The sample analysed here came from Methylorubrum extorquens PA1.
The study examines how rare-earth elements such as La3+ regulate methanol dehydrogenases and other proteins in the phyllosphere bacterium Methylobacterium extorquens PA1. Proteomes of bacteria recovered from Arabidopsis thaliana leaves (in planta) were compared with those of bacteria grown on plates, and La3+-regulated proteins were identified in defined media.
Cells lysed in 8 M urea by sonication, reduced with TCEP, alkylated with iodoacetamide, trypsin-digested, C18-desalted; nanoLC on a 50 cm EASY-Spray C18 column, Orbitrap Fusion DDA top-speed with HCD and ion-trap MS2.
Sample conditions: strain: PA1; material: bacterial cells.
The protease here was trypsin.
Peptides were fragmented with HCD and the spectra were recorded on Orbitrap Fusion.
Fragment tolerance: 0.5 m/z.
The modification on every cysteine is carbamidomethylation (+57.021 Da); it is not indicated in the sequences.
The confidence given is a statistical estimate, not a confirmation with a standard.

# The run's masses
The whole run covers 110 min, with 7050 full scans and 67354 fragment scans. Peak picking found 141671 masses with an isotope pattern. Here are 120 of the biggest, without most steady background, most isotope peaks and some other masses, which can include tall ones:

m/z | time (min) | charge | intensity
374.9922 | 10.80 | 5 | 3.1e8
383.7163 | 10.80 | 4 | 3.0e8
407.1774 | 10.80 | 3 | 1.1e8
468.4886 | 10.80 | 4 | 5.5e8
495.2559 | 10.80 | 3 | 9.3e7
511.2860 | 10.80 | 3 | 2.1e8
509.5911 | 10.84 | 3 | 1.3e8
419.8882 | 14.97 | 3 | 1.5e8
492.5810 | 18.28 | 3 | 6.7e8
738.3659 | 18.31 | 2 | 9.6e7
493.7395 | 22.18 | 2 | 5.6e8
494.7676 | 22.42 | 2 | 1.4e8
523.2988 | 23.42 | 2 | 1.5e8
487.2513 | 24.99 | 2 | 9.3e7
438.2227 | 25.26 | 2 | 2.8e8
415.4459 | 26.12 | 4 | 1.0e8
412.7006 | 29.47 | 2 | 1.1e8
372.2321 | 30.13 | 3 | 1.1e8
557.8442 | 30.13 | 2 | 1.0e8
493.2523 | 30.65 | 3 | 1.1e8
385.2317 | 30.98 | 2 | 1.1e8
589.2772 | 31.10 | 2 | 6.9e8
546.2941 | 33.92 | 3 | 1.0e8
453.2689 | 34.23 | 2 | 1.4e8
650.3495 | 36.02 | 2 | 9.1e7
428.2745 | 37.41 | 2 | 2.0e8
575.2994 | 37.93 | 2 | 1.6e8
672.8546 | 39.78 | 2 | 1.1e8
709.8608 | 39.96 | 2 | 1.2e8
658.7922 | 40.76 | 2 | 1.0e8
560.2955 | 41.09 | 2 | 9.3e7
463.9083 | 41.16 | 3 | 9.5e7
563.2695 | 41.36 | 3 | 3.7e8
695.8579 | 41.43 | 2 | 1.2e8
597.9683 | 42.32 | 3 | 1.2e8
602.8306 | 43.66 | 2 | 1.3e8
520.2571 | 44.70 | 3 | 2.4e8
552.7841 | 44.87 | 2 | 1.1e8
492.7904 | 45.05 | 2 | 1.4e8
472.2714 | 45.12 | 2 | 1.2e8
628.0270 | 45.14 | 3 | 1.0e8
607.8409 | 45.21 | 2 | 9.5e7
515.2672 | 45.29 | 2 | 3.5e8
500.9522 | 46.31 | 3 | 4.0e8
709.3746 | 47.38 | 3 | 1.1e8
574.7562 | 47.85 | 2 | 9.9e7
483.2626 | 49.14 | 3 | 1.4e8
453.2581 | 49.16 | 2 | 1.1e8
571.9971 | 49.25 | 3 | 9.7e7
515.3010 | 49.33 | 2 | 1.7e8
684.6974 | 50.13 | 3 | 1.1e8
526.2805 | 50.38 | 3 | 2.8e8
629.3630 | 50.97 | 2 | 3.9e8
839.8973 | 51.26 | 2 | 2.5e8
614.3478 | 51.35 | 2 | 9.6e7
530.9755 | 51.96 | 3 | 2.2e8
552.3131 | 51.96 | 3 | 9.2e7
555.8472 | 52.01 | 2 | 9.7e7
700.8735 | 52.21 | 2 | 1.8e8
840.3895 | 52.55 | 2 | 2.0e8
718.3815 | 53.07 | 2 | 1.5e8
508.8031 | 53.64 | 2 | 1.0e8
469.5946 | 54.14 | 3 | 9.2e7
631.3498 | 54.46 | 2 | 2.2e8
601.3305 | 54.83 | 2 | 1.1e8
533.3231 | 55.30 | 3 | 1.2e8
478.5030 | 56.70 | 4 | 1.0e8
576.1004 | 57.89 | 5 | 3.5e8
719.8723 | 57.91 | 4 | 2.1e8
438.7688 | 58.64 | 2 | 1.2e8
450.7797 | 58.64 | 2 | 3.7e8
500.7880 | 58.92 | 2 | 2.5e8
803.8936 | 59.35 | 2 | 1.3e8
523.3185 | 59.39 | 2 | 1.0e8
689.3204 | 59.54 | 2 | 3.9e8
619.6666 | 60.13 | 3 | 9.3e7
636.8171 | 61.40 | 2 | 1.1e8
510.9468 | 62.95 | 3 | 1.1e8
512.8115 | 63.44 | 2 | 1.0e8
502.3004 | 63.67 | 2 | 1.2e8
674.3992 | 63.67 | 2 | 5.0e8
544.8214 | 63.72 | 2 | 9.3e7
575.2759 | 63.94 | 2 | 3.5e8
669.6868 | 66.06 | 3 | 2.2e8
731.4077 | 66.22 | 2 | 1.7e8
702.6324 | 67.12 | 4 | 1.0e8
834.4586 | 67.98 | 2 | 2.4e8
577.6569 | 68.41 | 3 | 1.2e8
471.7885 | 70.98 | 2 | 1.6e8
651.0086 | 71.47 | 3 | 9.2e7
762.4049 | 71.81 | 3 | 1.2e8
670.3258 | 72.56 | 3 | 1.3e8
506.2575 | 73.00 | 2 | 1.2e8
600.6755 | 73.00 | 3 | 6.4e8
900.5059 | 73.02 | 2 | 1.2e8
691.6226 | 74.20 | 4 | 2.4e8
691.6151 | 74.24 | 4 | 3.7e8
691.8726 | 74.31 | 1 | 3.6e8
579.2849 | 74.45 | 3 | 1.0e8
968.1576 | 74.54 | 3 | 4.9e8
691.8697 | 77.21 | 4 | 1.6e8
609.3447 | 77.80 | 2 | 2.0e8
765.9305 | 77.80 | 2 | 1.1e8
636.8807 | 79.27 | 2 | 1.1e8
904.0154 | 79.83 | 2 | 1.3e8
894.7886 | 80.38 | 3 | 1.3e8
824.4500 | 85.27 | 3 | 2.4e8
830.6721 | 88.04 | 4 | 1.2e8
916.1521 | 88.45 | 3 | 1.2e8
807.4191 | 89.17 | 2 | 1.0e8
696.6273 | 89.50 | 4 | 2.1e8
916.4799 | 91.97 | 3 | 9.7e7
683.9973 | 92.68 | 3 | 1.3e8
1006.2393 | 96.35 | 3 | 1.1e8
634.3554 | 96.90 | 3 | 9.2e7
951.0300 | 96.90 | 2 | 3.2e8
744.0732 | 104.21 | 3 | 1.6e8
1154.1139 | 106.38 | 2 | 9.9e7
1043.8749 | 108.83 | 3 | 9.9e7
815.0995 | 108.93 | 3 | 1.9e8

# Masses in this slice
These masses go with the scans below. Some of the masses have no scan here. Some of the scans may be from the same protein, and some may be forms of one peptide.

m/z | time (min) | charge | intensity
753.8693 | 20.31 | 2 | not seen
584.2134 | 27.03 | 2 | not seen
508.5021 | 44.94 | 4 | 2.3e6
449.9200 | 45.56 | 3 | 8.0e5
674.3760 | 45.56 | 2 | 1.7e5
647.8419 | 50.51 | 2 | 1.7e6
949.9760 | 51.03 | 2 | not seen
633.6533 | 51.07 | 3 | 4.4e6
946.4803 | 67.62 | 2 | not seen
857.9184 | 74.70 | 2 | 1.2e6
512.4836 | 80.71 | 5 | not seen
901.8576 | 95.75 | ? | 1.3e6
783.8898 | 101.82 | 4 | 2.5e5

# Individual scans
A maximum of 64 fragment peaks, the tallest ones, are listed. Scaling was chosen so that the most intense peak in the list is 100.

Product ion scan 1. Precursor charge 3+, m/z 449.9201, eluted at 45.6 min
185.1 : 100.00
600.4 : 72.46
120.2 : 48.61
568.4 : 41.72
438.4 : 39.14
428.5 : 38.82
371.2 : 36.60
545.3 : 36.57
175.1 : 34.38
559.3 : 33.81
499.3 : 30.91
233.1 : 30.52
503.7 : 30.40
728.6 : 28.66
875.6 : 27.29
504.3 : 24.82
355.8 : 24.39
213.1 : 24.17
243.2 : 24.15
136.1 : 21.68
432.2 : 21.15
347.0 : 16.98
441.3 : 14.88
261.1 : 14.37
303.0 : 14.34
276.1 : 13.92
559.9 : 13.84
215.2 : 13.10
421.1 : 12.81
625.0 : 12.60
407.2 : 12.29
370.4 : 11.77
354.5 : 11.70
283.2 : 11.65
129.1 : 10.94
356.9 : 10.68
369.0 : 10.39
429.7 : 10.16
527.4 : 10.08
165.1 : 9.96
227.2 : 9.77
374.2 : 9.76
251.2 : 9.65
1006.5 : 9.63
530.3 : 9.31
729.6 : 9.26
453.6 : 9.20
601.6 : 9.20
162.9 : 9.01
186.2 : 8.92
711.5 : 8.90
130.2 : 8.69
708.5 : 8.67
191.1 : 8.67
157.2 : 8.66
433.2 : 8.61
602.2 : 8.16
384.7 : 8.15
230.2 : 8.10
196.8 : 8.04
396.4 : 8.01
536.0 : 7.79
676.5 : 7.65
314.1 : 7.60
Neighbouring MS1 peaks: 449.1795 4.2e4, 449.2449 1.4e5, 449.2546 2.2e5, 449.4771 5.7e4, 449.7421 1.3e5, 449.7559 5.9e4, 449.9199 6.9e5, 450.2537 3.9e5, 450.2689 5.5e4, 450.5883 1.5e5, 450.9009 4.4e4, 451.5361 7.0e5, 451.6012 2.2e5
Labelled peaks:
  175.1 y1 +R
  371.2 y3 +PV
  499.3 y4 +K
  600.4 y5 +T
  728.6 y6 +Q
  875.6 y7 +F
  438.4 y7^2
  1006.5 y8 +M
  503.7 y8^2
  568.4 y9^2 +E
  625.0 y10^2 +L
  213.1 b2 +VL
  157.2 y1-H2O
  185.1 a2
  314.1 a3
  120.2 imm F
  601.6 y5 M+1
  729.6 y6 M+1
Candidate peptides: {"VLEMFQTKPVR": "almost certain"}
Source protein: HlyC/CorC family transporter (KEC54_12545, A0AAX3WPU1, Methylorubrum extorquens)

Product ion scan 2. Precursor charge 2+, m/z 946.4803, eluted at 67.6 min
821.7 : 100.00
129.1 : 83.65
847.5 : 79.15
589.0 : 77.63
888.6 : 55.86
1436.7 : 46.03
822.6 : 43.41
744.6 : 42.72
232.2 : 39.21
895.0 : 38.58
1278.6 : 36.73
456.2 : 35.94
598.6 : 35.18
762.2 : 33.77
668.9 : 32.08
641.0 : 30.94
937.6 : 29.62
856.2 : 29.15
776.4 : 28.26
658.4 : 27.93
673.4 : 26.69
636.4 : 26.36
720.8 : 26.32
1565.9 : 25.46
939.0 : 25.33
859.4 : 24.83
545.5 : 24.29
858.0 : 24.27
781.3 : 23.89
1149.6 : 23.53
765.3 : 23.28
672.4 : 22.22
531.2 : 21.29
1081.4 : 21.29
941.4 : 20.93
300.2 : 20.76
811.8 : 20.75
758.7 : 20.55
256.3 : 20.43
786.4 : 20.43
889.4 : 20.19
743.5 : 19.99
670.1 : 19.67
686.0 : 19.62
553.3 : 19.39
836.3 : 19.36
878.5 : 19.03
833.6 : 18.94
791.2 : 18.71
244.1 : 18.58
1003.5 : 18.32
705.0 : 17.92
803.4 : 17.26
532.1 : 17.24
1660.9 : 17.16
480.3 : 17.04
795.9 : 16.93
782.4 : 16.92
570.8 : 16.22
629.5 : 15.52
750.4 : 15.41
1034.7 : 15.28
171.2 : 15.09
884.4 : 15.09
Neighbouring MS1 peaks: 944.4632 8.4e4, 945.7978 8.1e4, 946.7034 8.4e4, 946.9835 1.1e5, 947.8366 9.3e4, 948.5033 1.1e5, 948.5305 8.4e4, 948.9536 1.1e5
Labelled peaks:
  232.2 y2 +GR
  531.2 y4 +WL
  1149.6 y9
  1278.6 y10 +E
  1436.7 y12 +SA
  1565.9 y13 +E
  847.5 y14^2 +K
  456.2 b4
  743.5 b7 +SAE
  1660.9 b14
  859.4 b15^2 +G
  171.2 a2
  937.6 parent-H2O^2
Candidate peptides: {"VVKESAEDFEQVWLGR": "almost certain"}
Source protein: Antibiotic biosynthesis monooxygenase (BK022_06190, A0A1S1P6U2, Methylorubrum extorquens)

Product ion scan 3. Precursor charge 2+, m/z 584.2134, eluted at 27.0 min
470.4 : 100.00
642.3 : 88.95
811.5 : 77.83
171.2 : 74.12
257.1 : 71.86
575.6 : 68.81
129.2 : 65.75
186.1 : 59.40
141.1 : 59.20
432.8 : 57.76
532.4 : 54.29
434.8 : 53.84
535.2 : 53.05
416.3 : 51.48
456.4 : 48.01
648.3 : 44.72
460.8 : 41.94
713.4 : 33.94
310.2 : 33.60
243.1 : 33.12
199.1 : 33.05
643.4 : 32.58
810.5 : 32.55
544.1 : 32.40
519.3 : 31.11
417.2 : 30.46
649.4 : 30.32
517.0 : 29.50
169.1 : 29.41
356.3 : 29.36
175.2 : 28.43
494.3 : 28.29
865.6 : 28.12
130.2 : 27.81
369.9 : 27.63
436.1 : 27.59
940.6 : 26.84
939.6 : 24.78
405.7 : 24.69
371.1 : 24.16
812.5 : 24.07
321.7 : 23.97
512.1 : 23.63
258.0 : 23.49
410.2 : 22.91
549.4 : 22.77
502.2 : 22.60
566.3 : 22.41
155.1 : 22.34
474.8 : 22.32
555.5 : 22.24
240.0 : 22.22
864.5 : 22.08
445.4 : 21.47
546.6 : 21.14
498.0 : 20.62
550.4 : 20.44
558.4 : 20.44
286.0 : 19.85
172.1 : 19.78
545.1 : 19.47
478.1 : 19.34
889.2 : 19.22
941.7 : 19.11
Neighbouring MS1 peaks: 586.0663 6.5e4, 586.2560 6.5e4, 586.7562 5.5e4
Labelled peaks: none
Candidate peptides: no reliable match

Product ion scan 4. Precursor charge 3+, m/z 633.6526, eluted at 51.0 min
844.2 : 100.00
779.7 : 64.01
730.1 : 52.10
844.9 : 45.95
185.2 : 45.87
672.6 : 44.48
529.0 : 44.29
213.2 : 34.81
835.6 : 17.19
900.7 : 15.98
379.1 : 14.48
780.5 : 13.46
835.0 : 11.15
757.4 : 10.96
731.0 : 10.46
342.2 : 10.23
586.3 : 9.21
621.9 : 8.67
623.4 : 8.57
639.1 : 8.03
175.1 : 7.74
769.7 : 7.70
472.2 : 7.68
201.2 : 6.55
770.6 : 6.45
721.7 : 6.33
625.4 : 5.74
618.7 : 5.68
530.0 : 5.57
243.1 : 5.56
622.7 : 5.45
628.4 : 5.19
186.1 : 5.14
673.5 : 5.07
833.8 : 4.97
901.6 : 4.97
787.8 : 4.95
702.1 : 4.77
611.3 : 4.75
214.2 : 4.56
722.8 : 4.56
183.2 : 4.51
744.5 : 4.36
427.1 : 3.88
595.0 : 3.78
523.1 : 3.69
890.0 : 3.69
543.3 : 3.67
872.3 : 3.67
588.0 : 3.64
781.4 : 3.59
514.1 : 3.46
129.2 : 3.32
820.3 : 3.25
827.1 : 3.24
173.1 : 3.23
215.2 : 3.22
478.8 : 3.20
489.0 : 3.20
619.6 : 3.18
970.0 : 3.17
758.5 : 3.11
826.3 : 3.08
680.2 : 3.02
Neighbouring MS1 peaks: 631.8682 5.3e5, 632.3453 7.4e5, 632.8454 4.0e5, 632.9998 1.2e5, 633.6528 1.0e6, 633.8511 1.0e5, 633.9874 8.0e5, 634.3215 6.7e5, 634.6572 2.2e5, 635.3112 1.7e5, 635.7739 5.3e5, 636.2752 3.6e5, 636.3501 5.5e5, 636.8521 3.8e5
Labelled peaks:
  175.1 y1 +R
  628.4 y5
  757.4 y6 +E
  379.1 y6^2
  872.3 y7 +D
  472.2 y8^2 +A
  529.0 y9^2 +L
  586.3 y10^2 +D
  621.9 y11^2 +A
  672.6 y12^2 +T
  730.1 y13^2 +D
  779.7 y14^2 +V
  844.2 y15^2 +E
  900.7 y16^2 +L
  213.2 b2 +VL
  342.2 b3 +E
  478.8 b9^2
  611.3 y5-NH3
  835.0 y15-H2O^2
  639.1 b6-H2O
  185.2 a2
  758.5 y6 M+1
Candidate peptides: {"VLEVDTADLADEPARER": "almost certain"}
Source protein: Putative transcriptional regulator, TetR family (KEC54_21235, A0A1P8QQF8, Methylorubrum extorquens)

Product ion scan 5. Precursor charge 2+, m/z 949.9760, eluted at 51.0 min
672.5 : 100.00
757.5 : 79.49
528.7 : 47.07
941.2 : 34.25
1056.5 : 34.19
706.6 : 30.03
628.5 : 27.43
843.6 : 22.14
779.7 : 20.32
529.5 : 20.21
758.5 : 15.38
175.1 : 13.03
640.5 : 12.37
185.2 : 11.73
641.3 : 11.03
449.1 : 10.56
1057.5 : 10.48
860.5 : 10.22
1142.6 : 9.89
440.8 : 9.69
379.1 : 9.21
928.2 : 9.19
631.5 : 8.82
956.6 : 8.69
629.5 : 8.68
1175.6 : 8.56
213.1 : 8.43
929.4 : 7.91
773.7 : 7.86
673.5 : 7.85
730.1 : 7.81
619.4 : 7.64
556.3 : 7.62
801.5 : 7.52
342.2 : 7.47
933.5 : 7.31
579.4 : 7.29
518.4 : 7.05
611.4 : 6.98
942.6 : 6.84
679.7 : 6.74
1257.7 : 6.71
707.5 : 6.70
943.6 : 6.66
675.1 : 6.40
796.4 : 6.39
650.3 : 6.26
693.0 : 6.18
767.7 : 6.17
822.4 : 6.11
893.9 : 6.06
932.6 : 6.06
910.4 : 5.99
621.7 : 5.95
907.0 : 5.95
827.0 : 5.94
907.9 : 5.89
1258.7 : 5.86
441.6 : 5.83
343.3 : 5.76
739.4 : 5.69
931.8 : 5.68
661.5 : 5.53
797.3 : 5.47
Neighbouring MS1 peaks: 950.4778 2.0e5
The same neutral mass as scan 4, in a different charge state and at about the same time. Shared peaks include that scan's b3, y1, y5, y6, y9^2, y12^2, y13^2 and y14^2.
Labelled peaks:
  175.1 y1 +R
  628.5 y5
  757.5 y6 +E
  1056.5 y9 +LAD
  528.7 y9^2
  672.5 y12^2 +TAD
  730.1 y13^2 +D
  779.7 y14^2 +V
  213.1 b2 +VL
  342.2 b3 +E
  556.3 b5 +VD
  843.6 b8 +TAD
  956.6 b9 +L
  1142.6 b11 +AD
  611.4 y5-NH3
  739.4 y6-H2O
  185.2 a2
  941.2 parent-H2O^2
  629.5 y5 M+1
  758.5 y6 M+1
  1057.5 y9 M+1
Candidate peptides: {"VLEVDTADLADEPARER": "almost certain"}
Source protein: Putative transcriptional regulator, TetR family (KEC54_21235, A0A1P8QQF8, Methylorubrum extorquens)

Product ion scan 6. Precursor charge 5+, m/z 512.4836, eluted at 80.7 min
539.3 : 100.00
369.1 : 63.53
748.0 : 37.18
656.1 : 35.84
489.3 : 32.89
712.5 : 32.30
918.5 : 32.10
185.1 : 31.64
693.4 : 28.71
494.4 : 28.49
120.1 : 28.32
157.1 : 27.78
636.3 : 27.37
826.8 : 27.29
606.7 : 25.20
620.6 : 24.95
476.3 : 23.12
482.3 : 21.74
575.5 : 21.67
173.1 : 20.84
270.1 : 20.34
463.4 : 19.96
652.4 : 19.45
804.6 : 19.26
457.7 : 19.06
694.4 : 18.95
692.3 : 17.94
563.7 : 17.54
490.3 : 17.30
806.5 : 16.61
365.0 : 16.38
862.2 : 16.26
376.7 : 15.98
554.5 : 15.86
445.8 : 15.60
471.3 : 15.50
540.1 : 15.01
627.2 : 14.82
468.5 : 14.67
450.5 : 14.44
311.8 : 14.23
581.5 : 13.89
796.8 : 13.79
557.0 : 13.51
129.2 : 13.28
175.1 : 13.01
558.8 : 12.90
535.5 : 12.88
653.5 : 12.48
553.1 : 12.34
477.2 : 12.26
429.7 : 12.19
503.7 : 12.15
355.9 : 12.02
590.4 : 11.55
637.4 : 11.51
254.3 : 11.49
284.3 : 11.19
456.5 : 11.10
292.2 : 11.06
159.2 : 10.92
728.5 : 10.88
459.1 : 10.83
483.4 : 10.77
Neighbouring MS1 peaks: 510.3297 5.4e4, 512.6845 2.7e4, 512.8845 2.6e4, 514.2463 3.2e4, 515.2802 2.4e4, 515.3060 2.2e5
Labelled peaks:
  175.1 y1 +R
  369.1 y3 +GH
  482.3 y4 +I
  539.3 y5 +G
  652.4 y6 +L
  185.1 b2 +LA
  558.8 b10^2
  712.5 b13^2 +HAV
  748.0 b14^2 +A
  804.6 b15^2 +L
  918.5 b17^2 +LD
  157.1 a2 or y1-H2O
Candidate peptides: {"LAICTNKVESHAVALLDALGIGHR": "almost certain"}
Source protein: Phosphoglycolate phosphatase (TK0001_3577, A0A2N9AS69, Methylorubrum extorquens)

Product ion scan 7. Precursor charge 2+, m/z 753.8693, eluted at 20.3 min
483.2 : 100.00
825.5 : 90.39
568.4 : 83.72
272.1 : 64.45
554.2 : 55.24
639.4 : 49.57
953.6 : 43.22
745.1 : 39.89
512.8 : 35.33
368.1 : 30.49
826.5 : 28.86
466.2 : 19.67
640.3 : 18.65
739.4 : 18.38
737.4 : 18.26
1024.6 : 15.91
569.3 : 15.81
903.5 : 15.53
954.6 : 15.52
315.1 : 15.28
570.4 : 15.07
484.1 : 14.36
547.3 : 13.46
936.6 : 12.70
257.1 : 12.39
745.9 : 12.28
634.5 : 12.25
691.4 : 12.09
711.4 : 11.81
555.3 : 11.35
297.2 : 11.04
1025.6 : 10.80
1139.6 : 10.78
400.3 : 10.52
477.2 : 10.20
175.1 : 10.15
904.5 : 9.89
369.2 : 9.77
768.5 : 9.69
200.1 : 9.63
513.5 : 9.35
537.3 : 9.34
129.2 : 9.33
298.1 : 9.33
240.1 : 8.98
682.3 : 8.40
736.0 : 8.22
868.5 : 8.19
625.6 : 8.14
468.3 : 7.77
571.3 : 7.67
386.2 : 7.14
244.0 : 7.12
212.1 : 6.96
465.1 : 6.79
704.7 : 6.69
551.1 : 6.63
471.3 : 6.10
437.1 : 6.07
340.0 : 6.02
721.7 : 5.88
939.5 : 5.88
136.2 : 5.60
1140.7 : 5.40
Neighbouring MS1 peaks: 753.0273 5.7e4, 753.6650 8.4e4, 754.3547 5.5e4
Labelled peaks:
  175.1 y1 +R
  272.1 y2 +P
  400.3 y3 +K
  471.3 y4 +A
  568.4 y5 +P
  639.4 y6 +A
  768.5 y7 +E
  825.5 y8 +G
  953.6 y9 +Q
  477.2 y9^2
  1024.6 y10 +A
  512.8 y10^2
  1139.6 y11 +D
  634.5 y12^2 +Q
  240.1 b3 +[Gln->pyro-Glu]-QGA
  368.1 b4 +Q
  483.2 b5 +D
  554.2 b6 +A
  682.3 b7 +Q
  739.4 b8 +G
  868.5 b9 +E
  939.5 b10 +A
  468.3 y9-H2O^2
  465.1 b5-H2O
  466.2 b5-NH3
  537.3 b6-NH3
  212.1 a3
  745.1 parent-H2O^2
  369.2 b4 M+1
  484.1 b5 M+1
  555.3 b6 M+1
  569.3 y5 M+1
  640.3 y6 M+1
  826.5 y8 M+1
  954.6 y9 M+1
  1025.6 y10 M+1
  1140.7 y11 M+1
Candidate peptides: {"[Gln->pyro-Glu]-QGAQDAQGEAPAKPR": "almost certain"}
Source protein: UPF0262 protein BK022_14910 (BK022_14910, A0A1S1P2X8, Methylorubrum extorquens)

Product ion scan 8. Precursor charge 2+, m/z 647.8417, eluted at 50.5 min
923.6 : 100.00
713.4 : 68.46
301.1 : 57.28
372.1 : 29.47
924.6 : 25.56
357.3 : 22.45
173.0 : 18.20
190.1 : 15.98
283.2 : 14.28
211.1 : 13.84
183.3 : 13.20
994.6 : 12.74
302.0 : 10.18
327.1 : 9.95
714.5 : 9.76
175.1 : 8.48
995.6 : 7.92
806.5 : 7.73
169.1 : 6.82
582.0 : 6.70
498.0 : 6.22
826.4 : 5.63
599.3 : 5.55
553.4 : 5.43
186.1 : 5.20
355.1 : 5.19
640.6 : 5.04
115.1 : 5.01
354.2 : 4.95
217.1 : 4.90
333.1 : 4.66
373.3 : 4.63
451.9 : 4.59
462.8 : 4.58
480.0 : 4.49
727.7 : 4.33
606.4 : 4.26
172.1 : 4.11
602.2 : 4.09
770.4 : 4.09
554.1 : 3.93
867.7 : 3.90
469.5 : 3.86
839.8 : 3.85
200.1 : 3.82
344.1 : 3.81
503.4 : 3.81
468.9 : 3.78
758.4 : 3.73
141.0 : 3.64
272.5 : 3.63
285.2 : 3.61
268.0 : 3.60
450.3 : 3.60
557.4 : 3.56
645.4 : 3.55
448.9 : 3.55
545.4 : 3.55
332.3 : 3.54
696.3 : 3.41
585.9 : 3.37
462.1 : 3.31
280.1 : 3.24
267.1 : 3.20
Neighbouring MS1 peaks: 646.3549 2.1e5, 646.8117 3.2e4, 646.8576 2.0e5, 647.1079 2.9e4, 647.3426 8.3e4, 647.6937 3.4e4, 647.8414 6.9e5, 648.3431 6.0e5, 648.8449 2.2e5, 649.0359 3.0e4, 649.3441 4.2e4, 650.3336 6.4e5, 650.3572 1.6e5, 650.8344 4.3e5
Labelled peaks:
  175.1 y1 +R
  503.4 y4 +EQA
  713.4 y6 +PL
  826.4 y7 +L
  923.6 y8 +P
  994.6 y9 +A
  173.0 b2 +DG
  301.1 b3 +Q
  372.1 b4 +A
  599.3 y5-NH3
  696.3 y6-NH3
  283.2 b3-H2O
  354.2 b4-H2O
  355.1 b4-NH3
  344.1 a4
  357.3 y6^2 or y3-NH3
  714.5 y6 M+1
  924.6 y8 M+1
  995.6 y9 M+1
Candidate peptides: {"DGQAPLPLEQAR": "almost certain"}
Source protein: Phosphoglycolate phosphatase (TK0001_3577, A0A2N9AS69, Methylorubrum extorquens)

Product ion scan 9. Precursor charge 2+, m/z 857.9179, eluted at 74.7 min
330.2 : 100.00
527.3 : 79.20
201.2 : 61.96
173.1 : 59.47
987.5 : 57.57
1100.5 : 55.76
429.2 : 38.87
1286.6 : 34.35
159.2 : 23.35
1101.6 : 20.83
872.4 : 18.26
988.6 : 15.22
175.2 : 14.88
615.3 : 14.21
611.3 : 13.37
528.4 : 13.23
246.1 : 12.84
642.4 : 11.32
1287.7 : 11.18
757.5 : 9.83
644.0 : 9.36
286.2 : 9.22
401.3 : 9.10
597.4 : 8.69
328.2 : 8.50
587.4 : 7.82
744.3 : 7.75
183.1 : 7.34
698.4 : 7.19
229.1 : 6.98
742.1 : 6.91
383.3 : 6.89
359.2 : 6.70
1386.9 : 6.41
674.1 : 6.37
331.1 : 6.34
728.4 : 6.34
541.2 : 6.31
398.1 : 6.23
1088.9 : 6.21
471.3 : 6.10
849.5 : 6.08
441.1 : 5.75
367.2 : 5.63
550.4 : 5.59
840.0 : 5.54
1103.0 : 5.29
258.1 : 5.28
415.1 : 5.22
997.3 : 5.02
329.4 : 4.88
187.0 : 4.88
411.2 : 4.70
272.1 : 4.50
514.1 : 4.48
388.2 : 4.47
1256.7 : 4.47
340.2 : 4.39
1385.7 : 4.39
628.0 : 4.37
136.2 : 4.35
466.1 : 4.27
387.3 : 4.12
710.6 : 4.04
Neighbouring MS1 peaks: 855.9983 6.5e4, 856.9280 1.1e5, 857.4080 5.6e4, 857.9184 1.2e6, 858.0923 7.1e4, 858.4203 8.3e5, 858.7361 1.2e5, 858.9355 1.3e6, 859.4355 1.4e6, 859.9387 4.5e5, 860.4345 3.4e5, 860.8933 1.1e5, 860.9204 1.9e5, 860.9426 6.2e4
Labelled peaks:
  175.2 y1 +R
  246.1 y2 +A
  359.2 y3 +L
  527.3 y5 +PA
  642.4 y6 +D
  757.5 y7 +D
  872.4 y8 +D
  987.5 y9 +D
  1100.5 y10 +L
  1286.6 y11 +W
  644.0 y11^2
  1385.7 y12 +V
  201.2 b2 +TV
  330.2 b3 +E
  429.2 b4 +V
  615.3 b5 +W
  728.4 b6 +L
  229.1 y2-NH3
  183.1 b2-H2O
  411.2 b4-H2O
  597.4 b5-H2O
  173.1 a2
  401.3 a4
  587.4 a5
  159.2 imm W
  528.4 y5 M+1
  988.6 y9 M+1
  1101.6 y10 M+1
  1287.7 y11 M+1
Candidate peptides: {"TVEVWLDDDDPALAR": "almost certain"}
Source protein: Putative transcriptional regulator, TetR family (KEC54_21235, A0A1P8QQF8, Methylorubrum extorquens)

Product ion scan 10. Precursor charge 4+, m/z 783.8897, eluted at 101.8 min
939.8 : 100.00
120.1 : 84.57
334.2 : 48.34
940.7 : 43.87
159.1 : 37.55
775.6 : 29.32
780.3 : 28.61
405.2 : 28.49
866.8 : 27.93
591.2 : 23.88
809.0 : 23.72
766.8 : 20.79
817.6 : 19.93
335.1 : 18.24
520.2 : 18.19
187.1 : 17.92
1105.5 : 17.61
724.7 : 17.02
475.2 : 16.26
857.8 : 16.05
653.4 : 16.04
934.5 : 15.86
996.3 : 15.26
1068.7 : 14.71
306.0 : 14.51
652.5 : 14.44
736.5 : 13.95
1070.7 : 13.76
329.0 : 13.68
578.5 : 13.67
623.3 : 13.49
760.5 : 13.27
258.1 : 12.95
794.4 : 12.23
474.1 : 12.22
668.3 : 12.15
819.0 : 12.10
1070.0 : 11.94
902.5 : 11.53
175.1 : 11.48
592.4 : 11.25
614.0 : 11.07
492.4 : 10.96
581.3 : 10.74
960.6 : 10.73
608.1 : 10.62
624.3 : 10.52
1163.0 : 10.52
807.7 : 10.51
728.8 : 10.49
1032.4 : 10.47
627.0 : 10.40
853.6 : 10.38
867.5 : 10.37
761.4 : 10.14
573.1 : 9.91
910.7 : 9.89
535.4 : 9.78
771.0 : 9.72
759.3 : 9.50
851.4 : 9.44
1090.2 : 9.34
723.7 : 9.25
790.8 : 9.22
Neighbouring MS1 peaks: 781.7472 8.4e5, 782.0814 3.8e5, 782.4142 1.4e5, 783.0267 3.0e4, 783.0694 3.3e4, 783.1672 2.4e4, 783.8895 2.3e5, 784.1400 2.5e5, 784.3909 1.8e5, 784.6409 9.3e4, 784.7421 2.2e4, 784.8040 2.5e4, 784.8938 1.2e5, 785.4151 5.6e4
Labelled peaks:
  652.5 y7
  794.4 y9 +AA
  939.8 y20^2
  1070.0 y22^2 +FI
  187.1 b2 +AD
  334.2 b3 +F
  520.2 b4 +W
  591.2 b5 +A
  996.3 y21^2 or b29^3
  1105.5 b21^2 or y23^2
  120.1 imm F
  159.1 imm W
  592.4 b5 M+1
Candidate peptides: {"ADFWAAFDAFIPGHLVHSAVGEAAPHATVAG": "highly likely"}
Source protein: Alpha/beta hydrolase (KEC54_26145, A0AAX3WEH3, Methylorubrum extorquens)

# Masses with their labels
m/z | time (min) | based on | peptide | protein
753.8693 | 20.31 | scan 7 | [Gln->pyro-Glu]-QGAQDAQGEAPAKPR | UPF0262 protein BK022_14910 (A0A1S1P2X8)
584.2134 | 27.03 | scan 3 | unlabelled | -
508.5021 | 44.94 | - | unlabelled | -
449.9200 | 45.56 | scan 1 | VLEMFQTKPVR | HlyC/CorC family transporter (A0AAX3WPU1)
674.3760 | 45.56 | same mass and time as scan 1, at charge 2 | VLEMFQTKPVR | HlyC/CorC family transporter (A0AAX3WPU1)
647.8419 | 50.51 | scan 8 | DGQAPLPLEQAR | Phosphoglycolate phosphatase (A0A2N9AS69)
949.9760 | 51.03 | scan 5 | VLEVDTADLADEPARER | Putative transcriptional regulator, TetR family (A0A1P8QQF8)
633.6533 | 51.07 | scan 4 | VLEVDTADLADEPARER | Putative transcriptional regulator, TetR family (A0A1P8QQF8)
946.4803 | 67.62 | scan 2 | VVKESAEDFEQVWLGR | Antibiotic biosynthesis monooxygenase (A0A1S1P6U2)
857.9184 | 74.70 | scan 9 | TVEVWLDDDDPALAR | Putative transcriptional regulator, TetR family (A0A1P8QQF8)
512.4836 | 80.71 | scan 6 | LAICTNKVESHAVALLDALGIGHR | Phosphoglycolate phosphatase (A0A2N9AS69)
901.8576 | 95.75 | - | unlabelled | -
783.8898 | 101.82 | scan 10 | ADFWAAFDAFIPGHLVHSAVGEAAPHATVAG | Alpha/beta hydrolase (A0AAX3WEH3)

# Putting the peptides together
- Scans 4, 5 and 9: 2 peptides of Putative transcriptional regulator, TetR family (KEC54_21235, A0A1P8QQF8, Methylorubrum extorquens). These scans cover residues 91-107 and 181-195 of its 257 residues.
- Scans 6 and 8: 2 peptides of Phosphoglycolate phosphatase (TK0001_3577, A0A2N9AS69, Methylorubrum extorquens). These scans cover residues 42-53 and 119-142 of its 240 residues.